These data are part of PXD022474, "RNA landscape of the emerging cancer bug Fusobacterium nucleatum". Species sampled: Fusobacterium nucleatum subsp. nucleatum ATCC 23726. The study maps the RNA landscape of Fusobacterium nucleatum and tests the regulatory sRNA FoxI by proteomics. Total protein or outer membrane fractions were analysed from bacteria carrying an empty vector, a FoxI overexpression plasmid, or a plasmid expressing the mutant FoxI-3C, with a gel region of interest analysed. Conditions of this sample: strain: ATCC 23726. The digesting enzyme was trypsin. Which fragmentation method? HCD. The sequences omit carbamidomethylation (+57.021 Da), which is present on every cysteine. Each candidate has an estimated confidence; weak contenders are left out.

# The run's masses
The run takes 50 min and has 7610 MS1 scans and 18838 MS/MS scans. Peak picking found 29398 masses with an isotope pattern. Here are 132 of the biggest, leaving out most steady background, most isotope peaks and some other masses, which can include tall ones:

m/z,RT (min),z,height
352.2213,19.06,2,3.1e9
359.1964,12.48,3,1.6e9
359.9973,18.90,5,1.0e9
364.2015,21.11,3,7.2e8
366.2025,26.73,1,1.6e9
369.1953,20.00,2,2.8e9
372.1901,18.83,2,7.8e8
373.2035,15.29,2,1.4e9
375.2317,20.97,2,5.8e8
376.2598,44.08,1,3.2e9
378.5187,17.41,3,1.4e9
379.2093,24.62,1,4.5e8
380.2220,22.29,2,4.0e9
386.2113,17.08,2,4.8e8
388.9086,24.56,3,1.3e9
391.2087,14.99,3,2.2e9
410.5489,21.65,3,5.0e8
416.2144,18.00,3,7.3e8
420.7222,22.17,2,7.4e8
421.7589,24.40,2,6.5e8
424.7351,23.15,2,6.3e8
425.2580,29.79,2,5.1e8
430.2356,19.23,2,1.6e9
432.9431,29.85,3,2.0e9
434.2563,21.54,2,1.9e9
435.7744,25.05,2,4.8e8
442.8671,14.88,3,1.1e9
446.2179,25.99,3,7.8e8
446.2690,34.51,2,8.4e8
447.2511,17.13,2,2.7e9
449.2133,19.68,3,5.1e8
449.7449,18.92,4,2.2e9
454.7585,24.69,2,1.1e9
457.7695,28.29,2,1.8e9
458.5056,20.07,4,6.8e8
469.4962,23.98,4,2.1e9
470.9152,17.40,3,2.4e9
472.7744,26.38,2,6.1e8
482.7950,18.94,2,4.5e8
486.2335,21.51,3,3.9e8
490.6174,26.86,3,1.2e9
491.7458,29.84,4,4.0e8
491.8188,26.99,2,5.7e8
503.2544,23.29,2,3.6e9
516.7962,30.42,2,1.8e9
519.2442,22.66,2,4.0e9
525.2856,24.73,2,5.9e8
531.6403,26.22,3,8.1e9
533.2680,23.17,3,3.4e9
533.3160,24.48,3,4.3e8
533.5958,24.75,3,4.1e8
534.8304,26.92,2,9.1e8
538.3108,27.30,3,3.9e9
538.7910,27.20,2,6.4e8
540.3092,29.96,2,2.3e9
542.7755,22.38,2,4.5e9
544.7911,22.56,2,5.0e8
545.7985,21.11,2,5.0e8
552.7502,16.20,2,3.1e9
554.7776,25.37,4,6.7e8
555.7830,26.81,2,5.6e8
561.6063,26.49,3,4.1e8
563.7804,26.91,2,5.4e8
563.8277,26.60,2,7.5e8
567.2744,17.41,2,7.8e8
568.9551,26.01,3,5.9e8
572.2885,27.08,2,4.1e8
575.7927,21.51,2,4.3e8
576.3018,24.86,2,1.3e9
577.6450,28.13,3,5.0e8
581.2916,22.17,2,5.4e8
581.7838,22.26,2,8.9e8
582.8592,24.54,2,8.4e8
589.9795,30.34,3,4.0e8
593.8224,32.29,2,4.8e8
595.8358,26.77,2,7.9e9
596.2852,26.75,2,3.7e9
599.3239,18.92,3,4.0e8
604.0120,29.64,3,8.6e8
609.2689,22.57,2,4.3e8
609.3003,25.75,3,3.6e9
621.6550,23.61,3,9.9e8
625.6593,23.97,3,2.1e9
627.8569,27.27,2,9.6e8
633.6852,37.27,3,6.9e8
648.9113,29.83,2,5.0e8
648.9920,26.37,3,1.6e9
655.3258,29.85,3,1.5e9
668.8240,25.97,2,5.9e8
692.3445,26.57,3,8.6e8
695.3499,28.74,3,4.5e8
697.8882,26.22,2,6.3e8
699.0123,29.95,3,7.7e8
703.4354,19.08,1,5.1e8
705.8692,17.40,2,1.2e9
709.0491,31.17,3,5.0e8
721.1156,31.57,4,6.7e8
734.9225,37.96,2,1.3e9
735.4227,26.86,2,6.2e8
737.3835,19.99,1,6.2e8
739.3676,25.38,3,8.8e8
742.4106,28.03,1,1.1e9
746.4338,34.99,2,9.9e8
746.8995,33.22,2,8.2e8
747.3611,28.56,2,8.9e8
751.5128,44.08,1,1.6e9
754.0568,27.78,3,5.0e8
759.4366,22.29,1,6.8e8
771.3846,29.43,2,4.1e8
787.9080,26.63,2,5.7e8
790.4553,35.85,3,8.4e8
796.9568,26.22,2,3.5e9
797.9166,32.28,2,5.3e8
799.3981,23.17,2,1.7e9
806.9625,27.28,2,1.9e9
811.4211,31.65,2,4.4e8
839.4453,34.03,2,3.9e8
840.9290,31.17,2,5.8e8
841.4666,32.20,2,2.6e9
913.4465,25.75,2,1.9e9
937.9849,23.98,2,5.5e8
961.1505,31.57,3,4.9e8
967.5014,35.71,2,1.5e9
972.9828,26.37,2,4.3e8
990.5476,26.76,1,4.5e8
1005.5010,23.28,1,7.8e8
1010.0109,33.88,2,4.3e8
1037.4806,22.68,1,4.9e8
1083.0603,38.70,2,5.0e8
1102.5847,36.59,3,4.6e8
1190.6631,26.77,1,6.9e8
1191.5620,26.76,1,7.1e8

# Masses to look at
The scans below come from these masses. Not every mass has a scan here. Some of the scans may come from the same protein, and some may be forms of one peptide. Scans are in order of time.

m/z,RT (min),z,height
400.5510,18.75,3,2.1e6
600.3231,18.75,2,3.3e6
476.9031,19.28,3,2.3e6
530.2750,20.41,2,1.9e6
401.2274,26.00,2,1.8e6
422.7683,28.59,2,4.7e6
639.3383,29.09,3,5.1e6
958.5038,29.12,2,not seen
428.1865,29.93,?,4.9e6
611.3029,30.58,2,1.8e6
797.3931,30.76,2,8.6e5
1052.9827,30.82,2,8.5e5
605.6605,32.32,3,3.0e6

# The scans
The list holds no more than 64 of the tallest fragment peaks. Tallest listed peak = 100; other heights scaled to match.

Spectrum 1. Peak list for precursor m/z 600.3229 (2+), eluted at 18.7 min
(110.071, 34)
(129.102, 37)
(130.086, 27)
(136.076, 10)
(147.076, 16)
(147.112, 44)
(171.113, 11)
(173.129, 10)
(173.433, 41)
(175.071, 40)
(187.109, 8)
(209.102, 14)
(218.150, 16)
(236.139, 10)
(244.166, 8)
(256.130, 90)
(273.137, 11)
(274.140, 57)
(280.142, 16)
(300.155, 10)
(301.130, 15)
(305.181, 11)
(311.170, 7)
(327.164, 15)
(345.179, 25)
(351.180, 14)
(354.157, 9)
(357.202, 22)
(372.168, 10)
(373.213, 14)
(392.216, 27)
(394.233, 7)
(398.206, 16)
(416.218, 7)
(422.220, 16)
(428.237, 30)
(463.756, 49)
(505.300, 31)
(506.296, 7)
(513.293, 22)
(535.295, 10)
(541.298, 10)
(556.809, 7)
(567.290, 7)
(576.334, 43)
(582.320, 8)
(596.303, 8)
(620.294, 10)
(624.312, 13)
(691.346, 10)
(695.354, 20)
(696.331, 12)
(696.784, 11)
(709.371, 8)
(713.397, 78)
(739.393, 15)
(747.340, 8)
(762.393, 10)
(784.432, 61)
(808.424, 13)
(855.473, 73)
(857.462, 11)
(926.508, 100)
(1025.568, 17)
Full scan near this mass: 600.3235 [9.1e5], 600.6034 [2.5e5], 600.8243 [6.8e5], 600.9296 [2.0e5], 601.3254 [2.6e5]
Explained peaks:
| m/z | ion |
|---|---|
| 926.508 | y10 |
| 256.130 | b3-H2O |
| 713.397 | y7 |
| 855.473 | y9 |
| 784.432 | y8 |
| 274.140 | b3 |
| 463.756 | y10++ |
| 147.112 | y1 |
| 576.334 | y6 |
| 175.071 | b2 |
| 129.102 | y1-H2O |
| 110.071 | imm. H |
| 505.300 | y5 |
| 428.237 | y9++ |
| 130.086 | y1-NH3 |
| 392.216 | y4 |
| 345.179 | b4 |
| 357.202 | y7++ |
| 513.293 | y11++ |
| 695.354 | b8 |
| 1025.568 | y11 |
| 218.150 | y2 |
| 147.076 | a2 |
| 280.142 | int AAH |
| 398.206 | b5-H2O |
| 327.164 | b4-H2O |
| 351.180 | int AAAH |
| 209.102 | int AH |
| 624.312 | b7 |
| 808.424 | b9 |
| 171.113 | int VA |
| 305.181 | y3 |
| 187.109 | int SV |
| 416.218 | b5 |
| 556.809 | y12++ |
Top hit: SSVAAAHALSSAK
Reliability: firm
Protein: arsenite-transporting ATPase (HMPREF0397_1651, D5REL6)

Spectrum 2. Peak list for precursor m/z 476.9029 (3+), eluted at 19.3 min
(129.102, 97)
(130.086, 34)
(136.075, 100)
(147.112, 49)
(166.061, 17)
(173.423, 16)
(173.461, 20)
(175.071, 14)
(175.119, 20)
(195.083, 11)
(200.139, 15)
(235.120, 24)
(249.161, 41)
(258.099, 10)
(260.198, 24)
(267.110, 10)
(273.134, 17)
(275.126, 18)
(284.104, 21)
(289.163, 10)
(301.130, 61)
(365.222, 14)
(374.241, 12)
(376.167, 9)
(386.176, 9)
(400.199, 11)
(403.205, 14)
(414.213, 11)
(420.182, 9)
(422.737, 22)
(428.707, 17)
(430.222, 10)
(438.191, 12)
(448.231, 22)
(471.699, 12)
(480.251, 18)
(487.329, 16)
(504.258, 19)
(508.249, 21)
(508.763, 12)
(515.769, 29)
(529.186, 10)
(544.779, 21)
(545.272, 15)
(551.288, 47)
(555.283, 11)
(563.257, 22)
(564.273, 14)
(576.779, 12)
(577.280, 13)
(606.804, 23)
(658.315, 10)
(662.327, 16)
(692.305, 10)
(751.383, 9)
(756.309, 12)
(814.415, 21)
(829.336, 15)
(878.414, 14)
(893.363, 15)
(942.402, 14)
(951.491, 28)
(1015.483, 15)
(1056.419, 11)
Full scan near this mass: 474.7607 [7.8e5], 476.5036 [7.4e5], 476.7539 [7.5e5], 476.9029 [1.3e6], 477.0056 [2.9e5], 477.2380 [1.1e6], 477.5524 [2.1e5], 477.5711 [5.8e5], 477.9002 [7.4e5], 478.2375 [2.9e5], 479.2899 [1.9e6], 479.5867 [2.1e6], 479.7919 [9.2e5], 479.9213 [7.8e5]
Explained peaks:
| m/z | ion |
|---|---|
| 136.075 | imm. Y |
| 129.102 | y1-H2O |
| 147.112 | y1 |
| 249.161 | a2 |
| 130.086 | y1-NH3 |
| 951.491 | y8-CH4SO |
| 260.198 | y2 |
| 544.779 | y9-CH4SO++ |
| 508.249 | y8++ |
| 487.329 | y4 |
| 1015.483 | y8 |
| 878.414 | y7 |
| 577.280 | y9++ isotope |
| 576.779 | y9++ |
| 471.699 | b7++ |
| 374.241 | y3 |
| 438.191 | int YHH |
| 414.213 | b3 |
| 658.315 | y10++ |
Top hit: IYHHEM[+15.9949]DINIK
Reliability: firm
Protein: arsenite-transporting ATPase (HMPREF0397_1651, D5REL6)

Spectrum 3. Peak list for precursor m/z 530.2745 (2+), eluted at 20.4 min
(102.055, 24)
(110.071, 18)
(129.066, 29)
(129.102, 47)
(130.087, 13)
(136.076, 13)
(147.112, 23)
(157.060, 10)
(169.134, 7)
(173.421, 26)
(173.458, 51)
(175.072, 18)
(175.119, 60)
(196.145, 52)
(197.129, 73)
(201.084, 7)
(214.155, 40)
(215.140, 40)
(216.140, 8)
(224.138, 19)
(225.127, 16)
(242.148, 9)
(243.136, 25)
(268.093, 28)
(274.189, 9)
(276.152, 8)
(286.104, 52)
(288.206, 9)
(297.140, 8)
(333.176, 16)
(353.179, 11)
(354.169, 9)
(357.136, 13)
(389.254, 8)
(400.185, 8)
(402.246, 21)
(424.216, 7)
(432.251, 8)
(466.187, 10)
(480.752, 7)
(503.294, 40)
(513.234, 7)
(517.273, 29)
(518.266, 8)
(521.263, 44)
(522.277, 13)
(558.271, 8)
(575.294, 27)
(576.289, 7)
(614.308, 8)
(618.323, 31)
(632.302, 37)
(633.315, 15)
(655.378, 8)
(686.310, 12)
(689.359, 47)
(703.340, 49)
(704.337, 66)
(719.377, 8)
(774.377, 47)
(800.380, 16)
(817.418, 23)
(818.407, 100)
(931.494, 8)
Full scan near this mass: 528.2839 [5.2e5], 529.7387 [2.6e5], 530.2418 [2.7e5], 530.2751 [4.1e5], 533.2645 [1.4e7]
Explained peaks:
| m/z | ion |
|---|---|
| 818.407 | y7 |
| 175.119 | y1 |
| 689.359 | y6 |
| 521.263 | parent-H2O++ |
| 214.155 | a2 |
| 503.294 | y4 |
| 618.323 | y5 |
| 102.055 | imm. E |
| 224.138 | b2-H2O |
| 225.127 | b2-NH3 |
| 800.380 | y7-H2O |
| 353.179 | b3-H2O |
| 242.148 | b2 |
| 354.169 | b3-NH3 |
| 288.206 | y2 |
| 931.494 | y8 |
| 389.254 | y3 |
| 424.216 | b4-H2O |
Top hit: QIEADNTIR
Reliability: firm
Protein: Cell division protein FtsA (ftsA, A0AAX3MBN9)

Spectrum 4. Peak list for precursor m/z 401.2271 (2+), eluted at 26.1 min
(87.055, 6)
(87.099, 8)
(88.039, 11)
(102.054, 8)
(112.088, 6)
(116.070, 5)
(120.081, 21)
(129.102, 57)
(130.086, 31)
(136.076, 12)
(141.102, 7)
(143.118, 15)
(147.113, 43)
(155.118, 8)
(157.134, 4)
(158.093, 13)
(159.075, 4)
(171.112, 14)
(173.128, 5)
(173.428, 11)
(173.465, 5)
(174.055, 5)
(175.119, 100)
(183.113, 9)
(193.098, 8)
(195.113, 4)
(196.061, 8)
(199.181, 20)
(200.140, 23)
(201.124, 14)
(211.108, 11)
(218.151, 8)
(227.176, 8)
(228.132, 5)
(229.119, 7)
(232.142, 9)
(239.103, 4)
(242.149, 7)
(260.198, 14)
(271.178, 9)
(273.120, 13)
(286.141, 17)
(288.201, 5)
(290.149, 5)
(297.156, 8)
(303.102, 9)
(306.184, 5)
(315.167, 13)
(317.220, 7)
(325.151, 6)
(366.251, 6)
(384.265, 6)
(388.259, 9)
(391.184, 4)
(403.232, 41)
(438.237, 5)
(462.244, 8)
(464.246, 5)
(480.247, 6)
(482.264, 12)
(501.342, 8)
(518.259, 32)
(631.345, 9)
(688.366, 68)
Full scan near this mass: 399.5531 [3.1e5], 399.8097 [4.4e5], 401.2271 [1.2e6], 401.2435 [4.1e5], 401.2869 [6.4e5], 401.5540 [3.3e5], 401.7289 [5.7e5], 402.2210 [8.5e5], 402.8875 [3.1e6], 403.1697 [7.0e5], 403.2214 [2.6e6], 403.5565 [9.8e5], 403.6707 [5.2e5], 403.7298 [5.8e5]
Explained peaks:
| m/z | ion |
|---|---|
| 175.119 | y1 |
| 688.366 | y6 |
| 403.232 | y3 |
| 518.259 | y4 |
| 286.141 | int GID |
| 143.118 | a2 |
| 171.112 | b2 |
| 158.093 | y1-NH3 |
| 273.120 | y2-NH3 |
| 88.039 | imm. D |
| 631.345 | y5 |
| 112.088 | imm. R-NH3 |
| 290.149 | y2 |
Top hit: IGIDIDR
Reliability: firm
Protein: Cell division protein FtsA (ftsA, A0AAX3MBN9)

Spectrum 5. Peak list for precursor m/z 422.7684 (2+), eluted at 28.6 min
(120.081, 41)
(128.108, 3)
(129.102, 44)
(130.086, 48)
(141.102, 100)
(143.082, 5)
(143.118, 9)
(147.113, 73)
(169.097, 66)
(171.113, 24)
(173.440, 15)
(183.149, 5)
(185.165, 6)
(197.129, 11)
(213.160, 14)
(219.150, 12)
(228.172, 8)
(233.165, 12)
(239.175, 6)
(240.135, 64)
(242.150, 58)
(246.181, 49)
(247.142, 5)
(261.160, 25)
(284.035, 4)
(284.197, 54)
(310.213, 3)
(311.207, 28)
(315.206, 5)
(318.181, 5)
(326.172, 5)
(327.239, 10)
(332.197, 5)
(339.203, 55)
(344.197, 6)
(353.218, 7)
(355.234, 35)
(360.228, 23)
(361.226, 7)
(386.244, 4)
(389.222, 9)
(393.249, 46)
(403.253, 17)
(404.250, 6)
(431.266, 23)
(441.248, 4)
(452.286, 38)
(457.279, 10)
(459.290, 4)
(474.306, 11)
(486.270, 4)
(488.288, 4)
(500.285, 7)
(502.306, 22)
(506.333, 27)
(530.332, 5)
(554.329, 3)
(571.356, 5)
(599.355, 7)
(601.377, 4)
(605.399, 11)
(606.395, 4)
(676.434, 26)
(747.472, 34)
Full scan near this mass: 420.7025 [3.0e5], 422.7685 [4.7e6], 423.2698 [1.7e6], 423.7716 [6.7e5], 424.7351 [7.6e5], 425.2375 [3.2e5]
Explained peaks:
| m/z | ion |
|---|---|
| 147.113 | y1 |
| 242.150 | b2 |
| 339.203 | int QLP |
| 246.181 | y2 |
| 130.086 | y1-NH3 |
| 393.249 | y3 |
| 129.102 | y1-H2O |
| 120.081 | imm. F |
| 452.286 | b4 |
| 355.234 | b3 |
| 457.279 | int LPFV |
| 327.239 | a3 |
| 228.172 | y2-H2O |
| 599.355 | b5 |
| 344.197 | int PFV |
| 486.270 | int QLPF |
Top hit: IQLPFVK
Reliability: speculative
Protein: arsenite-transporting ATPase (HMPREF0397_1651, D5REL6), if the peptide is right

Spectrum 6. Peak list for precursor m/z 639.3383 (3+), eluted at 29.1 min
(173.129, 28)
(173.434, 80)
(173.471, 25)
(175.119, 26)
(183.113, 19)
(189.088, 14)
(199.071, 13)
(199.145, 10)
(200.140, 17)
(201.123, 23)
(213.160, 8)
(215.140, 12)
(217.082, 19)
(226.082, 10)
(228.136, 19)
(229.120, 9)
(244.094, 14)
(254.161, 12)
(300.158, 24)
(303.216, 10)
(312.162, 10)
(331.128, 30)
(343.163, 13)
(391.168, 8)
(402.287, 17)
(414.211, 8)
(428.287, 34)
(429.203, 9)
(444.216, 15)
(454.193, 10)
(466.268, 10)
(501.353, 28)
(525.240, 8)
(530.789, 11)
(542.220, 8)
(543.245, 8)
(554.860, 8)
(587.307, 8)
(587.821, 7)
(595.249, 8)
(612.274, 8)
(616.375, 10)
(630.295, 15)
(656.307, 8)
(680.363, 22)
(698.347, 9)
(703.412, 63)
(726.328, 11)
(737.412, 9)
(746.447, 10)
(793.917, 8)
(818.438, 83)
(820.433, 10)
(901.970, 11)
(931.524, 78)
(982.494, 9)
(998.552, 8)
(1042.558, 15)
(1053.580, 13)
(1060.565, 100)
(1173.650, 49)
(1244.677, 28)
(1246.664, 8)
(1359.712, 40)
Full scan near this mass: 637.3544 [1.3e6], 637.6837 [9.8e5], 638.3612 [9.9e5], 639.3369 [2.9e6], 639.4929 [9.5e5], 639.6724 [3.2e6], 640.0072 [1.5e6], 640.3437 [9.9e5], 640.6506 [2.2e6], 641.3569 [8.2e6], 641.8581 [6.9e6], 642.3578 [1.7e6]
Explained peaks:
| m/z | ion |
|---|---|
| 1060.565 | y9 |
| 818.438 | y7 |
| 931.524 | y8 |
| 703.412 | y6 |
| 1173.650 | y10 |
| 1359.712 | y12 |
| 331.128 | int SEN |
| 501.353 | y4 |
| 1244.677 | y11 |
| 173.129 | a2 |
| 175.119 | y1 |
| 300.158 | int LDA |
| 201.123 | b2 |
| 680.363 | y12++ |
| 183.113 | b2-H2O |
| 217.082 | int SE |
| 228.136 | int NL |
| 200.140 | int NL-CO |
| 402.287 | y3 |
| 1042.558 | y9-H2O |
| 444.216 | b4 |
| 189.088 | int SE-CO |
| 244.094 | int EN |
| 199.071 | int SE-H2O |
| 343.163 | int NLD |
| 530.789 | y9++ |
| 726.328 | b7-NH3 |
| 901.970 | y16++ |
| 199.145 | int VV |
| 616.375 | y5 |
| 226.082 | int EN-H2O |
| 303.216 | y2 |
| 466.268 | y8++ |
| 229.120 | int LD |
| 793.917 | y14++ |
Top hit: ISENLDALELDSDVVKR
Reliability: firm
Protein: arsenite-transporting ATPase (HMPREF0397_1651, D5REL6)

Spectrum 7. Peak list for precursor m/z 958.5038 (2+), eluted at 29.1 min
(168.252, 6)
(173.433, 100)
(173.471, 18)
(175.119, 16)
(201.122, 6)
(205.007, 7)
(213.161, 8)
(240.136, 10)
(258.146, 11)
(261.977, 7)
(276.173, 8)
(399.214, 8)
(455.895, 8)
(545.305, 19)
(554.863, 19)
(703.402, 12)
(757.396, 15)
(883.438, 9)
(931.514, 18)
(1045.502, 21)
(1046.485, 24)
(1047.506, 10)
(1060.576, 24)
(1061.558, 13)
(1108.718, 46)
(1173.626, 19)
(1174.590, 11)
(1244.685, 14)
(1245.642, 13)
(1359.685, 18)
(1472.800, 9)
The same neutral mass as scan 6, in a different charge state and at about the same time. Shared peaks include that scan's b2, y1, y6, y8, y9, y10, y11 and y12.
Explained peaks:
| m/z | ion |
|---|---|
| 1060.576 | y9 |
| 1173.626 | y10 |
| 1359.685 | y12 |
| 931.514 | y8 |
| 175.119 | y1 |
| 1244.685 | y11 |
| 703.402 | y6 |
| 1472.800 | y13 |
| 201.122 | b2 |
Top hit: ISENLDALELDSDVVKR
Reliability: firm
Protein: arsenite-transporting ATPase (HMPREF0397_1651, D5REL6)

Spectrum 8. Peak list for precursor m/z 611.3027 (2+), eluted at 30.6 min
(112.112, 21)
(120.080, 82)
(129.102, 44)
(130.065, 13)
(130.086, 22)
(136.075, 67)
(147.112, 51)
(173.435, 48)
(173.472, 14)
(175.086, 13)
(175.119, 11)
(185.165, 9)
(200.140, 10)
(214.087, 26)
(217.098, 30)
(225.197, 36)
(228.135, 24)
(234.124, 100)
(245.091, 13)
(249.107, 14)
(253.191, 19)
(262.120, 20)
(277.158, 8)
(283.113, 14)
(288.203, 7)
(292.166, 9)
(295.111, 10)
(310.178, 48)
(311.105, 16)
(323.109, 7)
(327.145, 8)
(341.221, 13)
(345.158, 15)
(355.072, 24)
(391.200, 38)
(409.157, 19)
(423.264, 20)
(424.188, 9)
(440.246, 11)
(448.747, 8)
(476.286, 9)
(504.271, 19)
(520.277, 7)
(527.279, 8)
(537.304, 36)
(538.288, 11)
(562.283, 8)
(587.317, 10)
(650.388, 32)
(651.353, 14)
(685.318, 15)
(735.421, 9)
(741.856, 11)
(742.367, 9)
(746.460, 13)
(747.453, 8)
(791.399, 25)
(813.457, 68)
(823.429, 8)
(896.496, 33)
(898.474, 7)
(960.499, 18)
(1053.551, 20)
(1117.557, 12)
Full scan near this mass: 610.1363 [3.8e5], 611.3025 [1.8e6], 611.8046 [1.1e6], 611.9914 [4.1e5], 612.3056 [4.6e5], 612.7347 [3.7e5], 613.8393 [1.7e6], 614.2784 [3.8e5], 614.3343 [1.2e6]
Explained peaks:
| m/z | ion |
|---|---|
| 234.124 | a2 |
| 120.080 | imm. F |
| 813.457 | y6 |
| 136.075 | imm. Y |
| 147.112 | y1 |
| 310.178 | y2 |
| 129.102 | y1-H2O |
| 391.200 | int YLN |
| 537.304 | y4 |
| 896.496 | y7-CH4SO |
| 650.388 | y5 |
| 228.135 | int LN |
| 130.086 | y1-NH3 |
| 423.264 | y3 |
| 262.120 | b2 |
| 409.157 | b3 |
| 960.499 | y7 |
| 311.105 | int M[+15.9949]Y |
| 345.158 | b3-CH4SO |
| 283.113 | int M[+15.9949]Y-CO |
| 245.091 | b2-NH3 |
| 341.221 | int LNL |
| 200.140 | int LN-CO |
| 295.111 | int FM[+15.9949] |
| 292.166 | y2-H2O |
| 277.158 | int YL |
| 520.277 | y4-NH3 |
Top hit: NFM[+15.9949]YLNLYK
Reliability: firm
Protein: arsenite-transporting ATPase (HMPREF0397_1651, D5REL6)

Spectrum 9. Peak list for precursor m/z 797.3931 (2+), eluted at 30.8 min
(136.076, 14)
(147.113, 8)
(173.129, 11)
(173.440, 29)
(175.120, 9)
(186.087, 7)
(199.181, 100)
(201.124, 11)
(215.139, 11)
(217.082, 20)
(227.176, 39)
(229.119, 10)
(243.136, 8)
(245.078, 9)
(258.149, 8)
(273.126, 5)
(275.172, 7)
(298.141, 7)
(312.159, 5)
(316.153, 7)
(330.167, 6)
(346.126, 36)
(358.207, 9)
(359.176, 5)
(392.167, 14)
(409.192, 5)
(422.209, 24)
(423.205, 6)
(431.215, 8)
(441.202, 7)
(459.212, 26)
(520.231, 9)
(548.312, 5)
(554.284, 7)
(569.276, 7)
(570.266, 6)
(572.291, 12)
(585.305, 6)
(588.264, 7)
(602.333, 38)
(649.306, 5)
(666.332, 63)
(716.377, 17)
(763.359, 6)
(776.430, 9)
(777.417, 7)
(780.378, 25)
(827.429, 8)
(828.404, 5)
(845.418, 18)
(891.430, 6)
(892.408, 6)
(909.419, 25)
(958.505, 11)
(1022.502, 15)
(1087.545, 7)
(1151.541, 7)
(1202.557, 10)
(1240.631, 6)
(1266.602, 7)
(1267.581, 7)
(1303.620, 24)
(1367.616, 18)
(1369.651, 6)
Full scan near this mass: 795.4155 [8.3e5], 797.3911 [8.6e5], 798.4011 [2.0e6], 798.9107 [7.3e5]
Explained peaks:
| m/z | ion |
|---|---|
| 199.181 | a2 |
| 666.332 | y5 |
| 227.176 | b2 |
| 602.333 | y5-CH4SO |
| 346.126 | int TDE |
| 459.212 | int ITDE |
| 780.378 | y6 |
| 909.419 | y7 |
| 422.209 | y3 |
| 1303.620 | y11-CH4SO |
| 217.082 | int TD |
| 845.418 | y7-CH4SO |
| 1367.616 | y11 |
| 716.377 | y6-CH4SO |
| 1022.502 | y8 |
| 392.167 | int PFM[+15.9949] |
| 572.291 | b5 |
| 215.139 | int IT |
| 958.505 | y8-CH4SO |
| 245.078 | int DE |
| 147.113 | y1 |
| 243.136 | int EI |
| 258.149 | y2-NH3 |
| 569.276 | y4 |
| 554.284 | b5-H2O |
| 275.172 | y2 |
| 1087.545 | y9-CH4SO |
| 1151.541 | y9 |
| 763.359 | y6-NH3 |
| 330.167 | int ITD |
| 649.306 | y5-NH3 |
Top hit: IITDEIENPFM[+15.9949]QK
Reliability: firm
Protein: arsenite-transporting ATPase (HMPREF0397_1651, D5REL6)

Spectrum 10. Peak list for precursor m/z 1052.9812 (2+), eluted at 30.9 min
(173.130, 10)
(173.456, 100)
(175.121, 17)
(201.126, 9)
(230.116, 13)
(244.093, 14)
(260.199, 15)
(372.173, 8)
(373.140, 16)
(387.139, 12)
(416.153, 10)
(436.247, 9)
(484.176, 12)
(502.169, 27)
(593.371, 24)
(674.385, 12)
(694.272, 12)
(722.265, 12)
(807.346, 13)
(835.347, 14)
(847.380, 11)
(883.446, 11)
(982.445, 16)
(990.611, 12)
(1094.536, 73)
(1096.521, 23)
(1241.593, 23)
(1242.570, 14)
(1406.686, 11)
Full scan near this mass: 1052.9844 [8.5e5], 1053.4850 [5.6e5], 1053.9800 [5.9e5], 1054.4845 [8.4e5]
Explained peaks:
| m/z | ion |
|---|---|
| 1094.536 | y9 |
| 502.169 | int PCED |
| 593.371 | y5 |
| 1241.593 | y10 |
| 373.140 | int NEE |
| 260.199 | y2 |
| 387.139 | int PCE |
| 173.130 | a2 |
| 201.126 | b2 |
Top hit: VTQNEEYFPCEDGYLLK
Reliability: good
Protein: arsenite-transporting ATPase (HMPREF0397_1651, D5REL6)

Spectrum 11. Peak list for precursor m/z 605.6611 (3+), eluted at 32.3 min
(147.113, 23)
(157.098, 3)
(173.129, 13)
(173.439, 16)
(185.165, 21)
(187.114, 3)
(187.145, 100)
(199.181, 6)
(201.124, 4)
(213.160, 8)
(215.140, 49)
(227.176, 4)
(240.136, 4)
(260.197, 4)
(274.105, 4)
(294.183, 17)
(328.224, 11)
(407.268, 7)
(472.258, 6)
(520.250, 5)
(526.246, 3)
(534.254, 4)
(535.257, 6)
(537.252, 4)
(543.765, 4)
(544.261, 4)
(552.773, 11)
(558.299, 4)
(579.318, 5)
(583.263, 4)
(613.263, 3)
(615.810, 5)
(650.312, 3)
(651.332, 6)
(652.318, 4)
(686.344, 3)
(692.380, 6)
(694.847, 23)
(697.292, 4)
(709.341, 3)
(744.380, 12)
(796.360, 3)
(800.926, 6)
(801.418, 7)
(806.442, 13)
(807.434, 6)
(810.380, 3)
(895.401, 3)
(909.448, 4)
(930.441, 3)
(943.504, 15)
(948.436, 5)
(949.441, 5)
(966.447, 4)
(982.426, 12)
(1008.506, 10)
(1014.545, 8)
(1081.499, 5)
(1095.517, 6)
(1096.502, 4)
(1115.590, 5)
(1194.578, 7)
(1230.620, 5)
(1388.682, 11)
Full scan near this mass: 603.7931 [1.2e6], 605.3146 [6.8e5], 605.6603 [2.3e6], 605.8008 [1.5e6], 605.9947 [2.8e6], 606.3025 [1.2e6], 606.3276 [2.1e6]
Explained peaks:
| m/z | ion |
|---|---|
| 187.145 | a2 |
| 215.140 | b2 |
| 147.113 | y1 |
| 694.847 | y13++ |
| 185.165 | int LV-CO |
| 294.183 | y2 |
| 943.504 | y8 |
| 806.442 | y7 |
| 744.380 | y14++ |
| 328.224 | b3 |
| 1388.682 | y13 |
| 1014.545 | y9 |
| 213.160 | int LV |
| 407.268 | y3 |
| 800.926 | y15++ |
| 651.332 | y12++ |
| 199.181 | int LL-CO |
| 472.258 | y8++ |
| 1230.620 | y11 |
| 579.318 | y5 |
| 615.810 | y11++ |
| 1115.590 | y10 |
| 558.299 | y10++ |
| 274.105 | int SAD |
| 227.176 | int LL |
Top hit: TLLVSADTAHNLGDIFK
Reliability: firm
Protein: arsenite-transporting ATPase (HMPREF0397_1651, D5REL6)

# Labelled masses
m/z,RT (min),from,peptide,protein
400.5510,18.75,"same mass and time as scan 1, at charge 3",SSVAAAHALSSAK,arsenite-transporting ATPase (D5REL6)
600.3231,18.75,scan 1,SSVAAAHALSSAK,arsenite-transporting ATPase (D5REL6)
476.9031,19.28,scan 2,IYHHEM[+15.9949]DINIK,arsenite-transporting ATPase (D5REL6)
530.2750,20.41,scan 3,QIEADNTIR,ftsA
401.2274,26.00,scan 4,IGIDIDR,ftsA
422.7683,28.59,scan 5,IQLPFVK (only a guess),"arsenite-transporting ATPase (D5REL6), if the peptide is right"
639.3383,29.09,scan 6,ISENLDALELDSDVVKR,arsenite-transporting ATPase (D5REL6)
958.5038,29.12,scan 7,ISENLDALELDSDVVKR,arsenite-transporting ATPase (D5REL6)
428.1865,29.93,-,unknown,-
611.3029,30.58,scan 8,NFM[+15.9949]YLNLYK,arsenite-transporting ATPase (D5REL6)
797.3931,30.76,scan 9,IITDEIENPFM[+15.9949]QK,arsenite-transporting ATPase (D5REL6)
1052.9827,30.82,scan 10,VTQNEEYFPCEDGYLLK,arsenite-transporting ATPase (D5REL6)
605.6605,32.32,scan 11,TLLVSADTAHNLGDIFK,arsenite-transporting ATPase (D5REL6)

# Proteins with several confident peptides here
- Scans 1, 2, 6, 7, 8, 9, 10 and 11: 7 peptides of arsenite-transporting ATPase (HMPREF0397_1651, D5REL6). These scans cover residues 16-28, 33-49, 59-75, 227-235, 246-258, 314-330 and 343-353 of its 396 residues. Scan 5 may belong here too.
- Scans 3 and 4: 2 peptides of Cell division protein FtsA (ftsA, A0AAX3MBN9). These scans cover residues 181-187 and 268-276 of its 448 residues.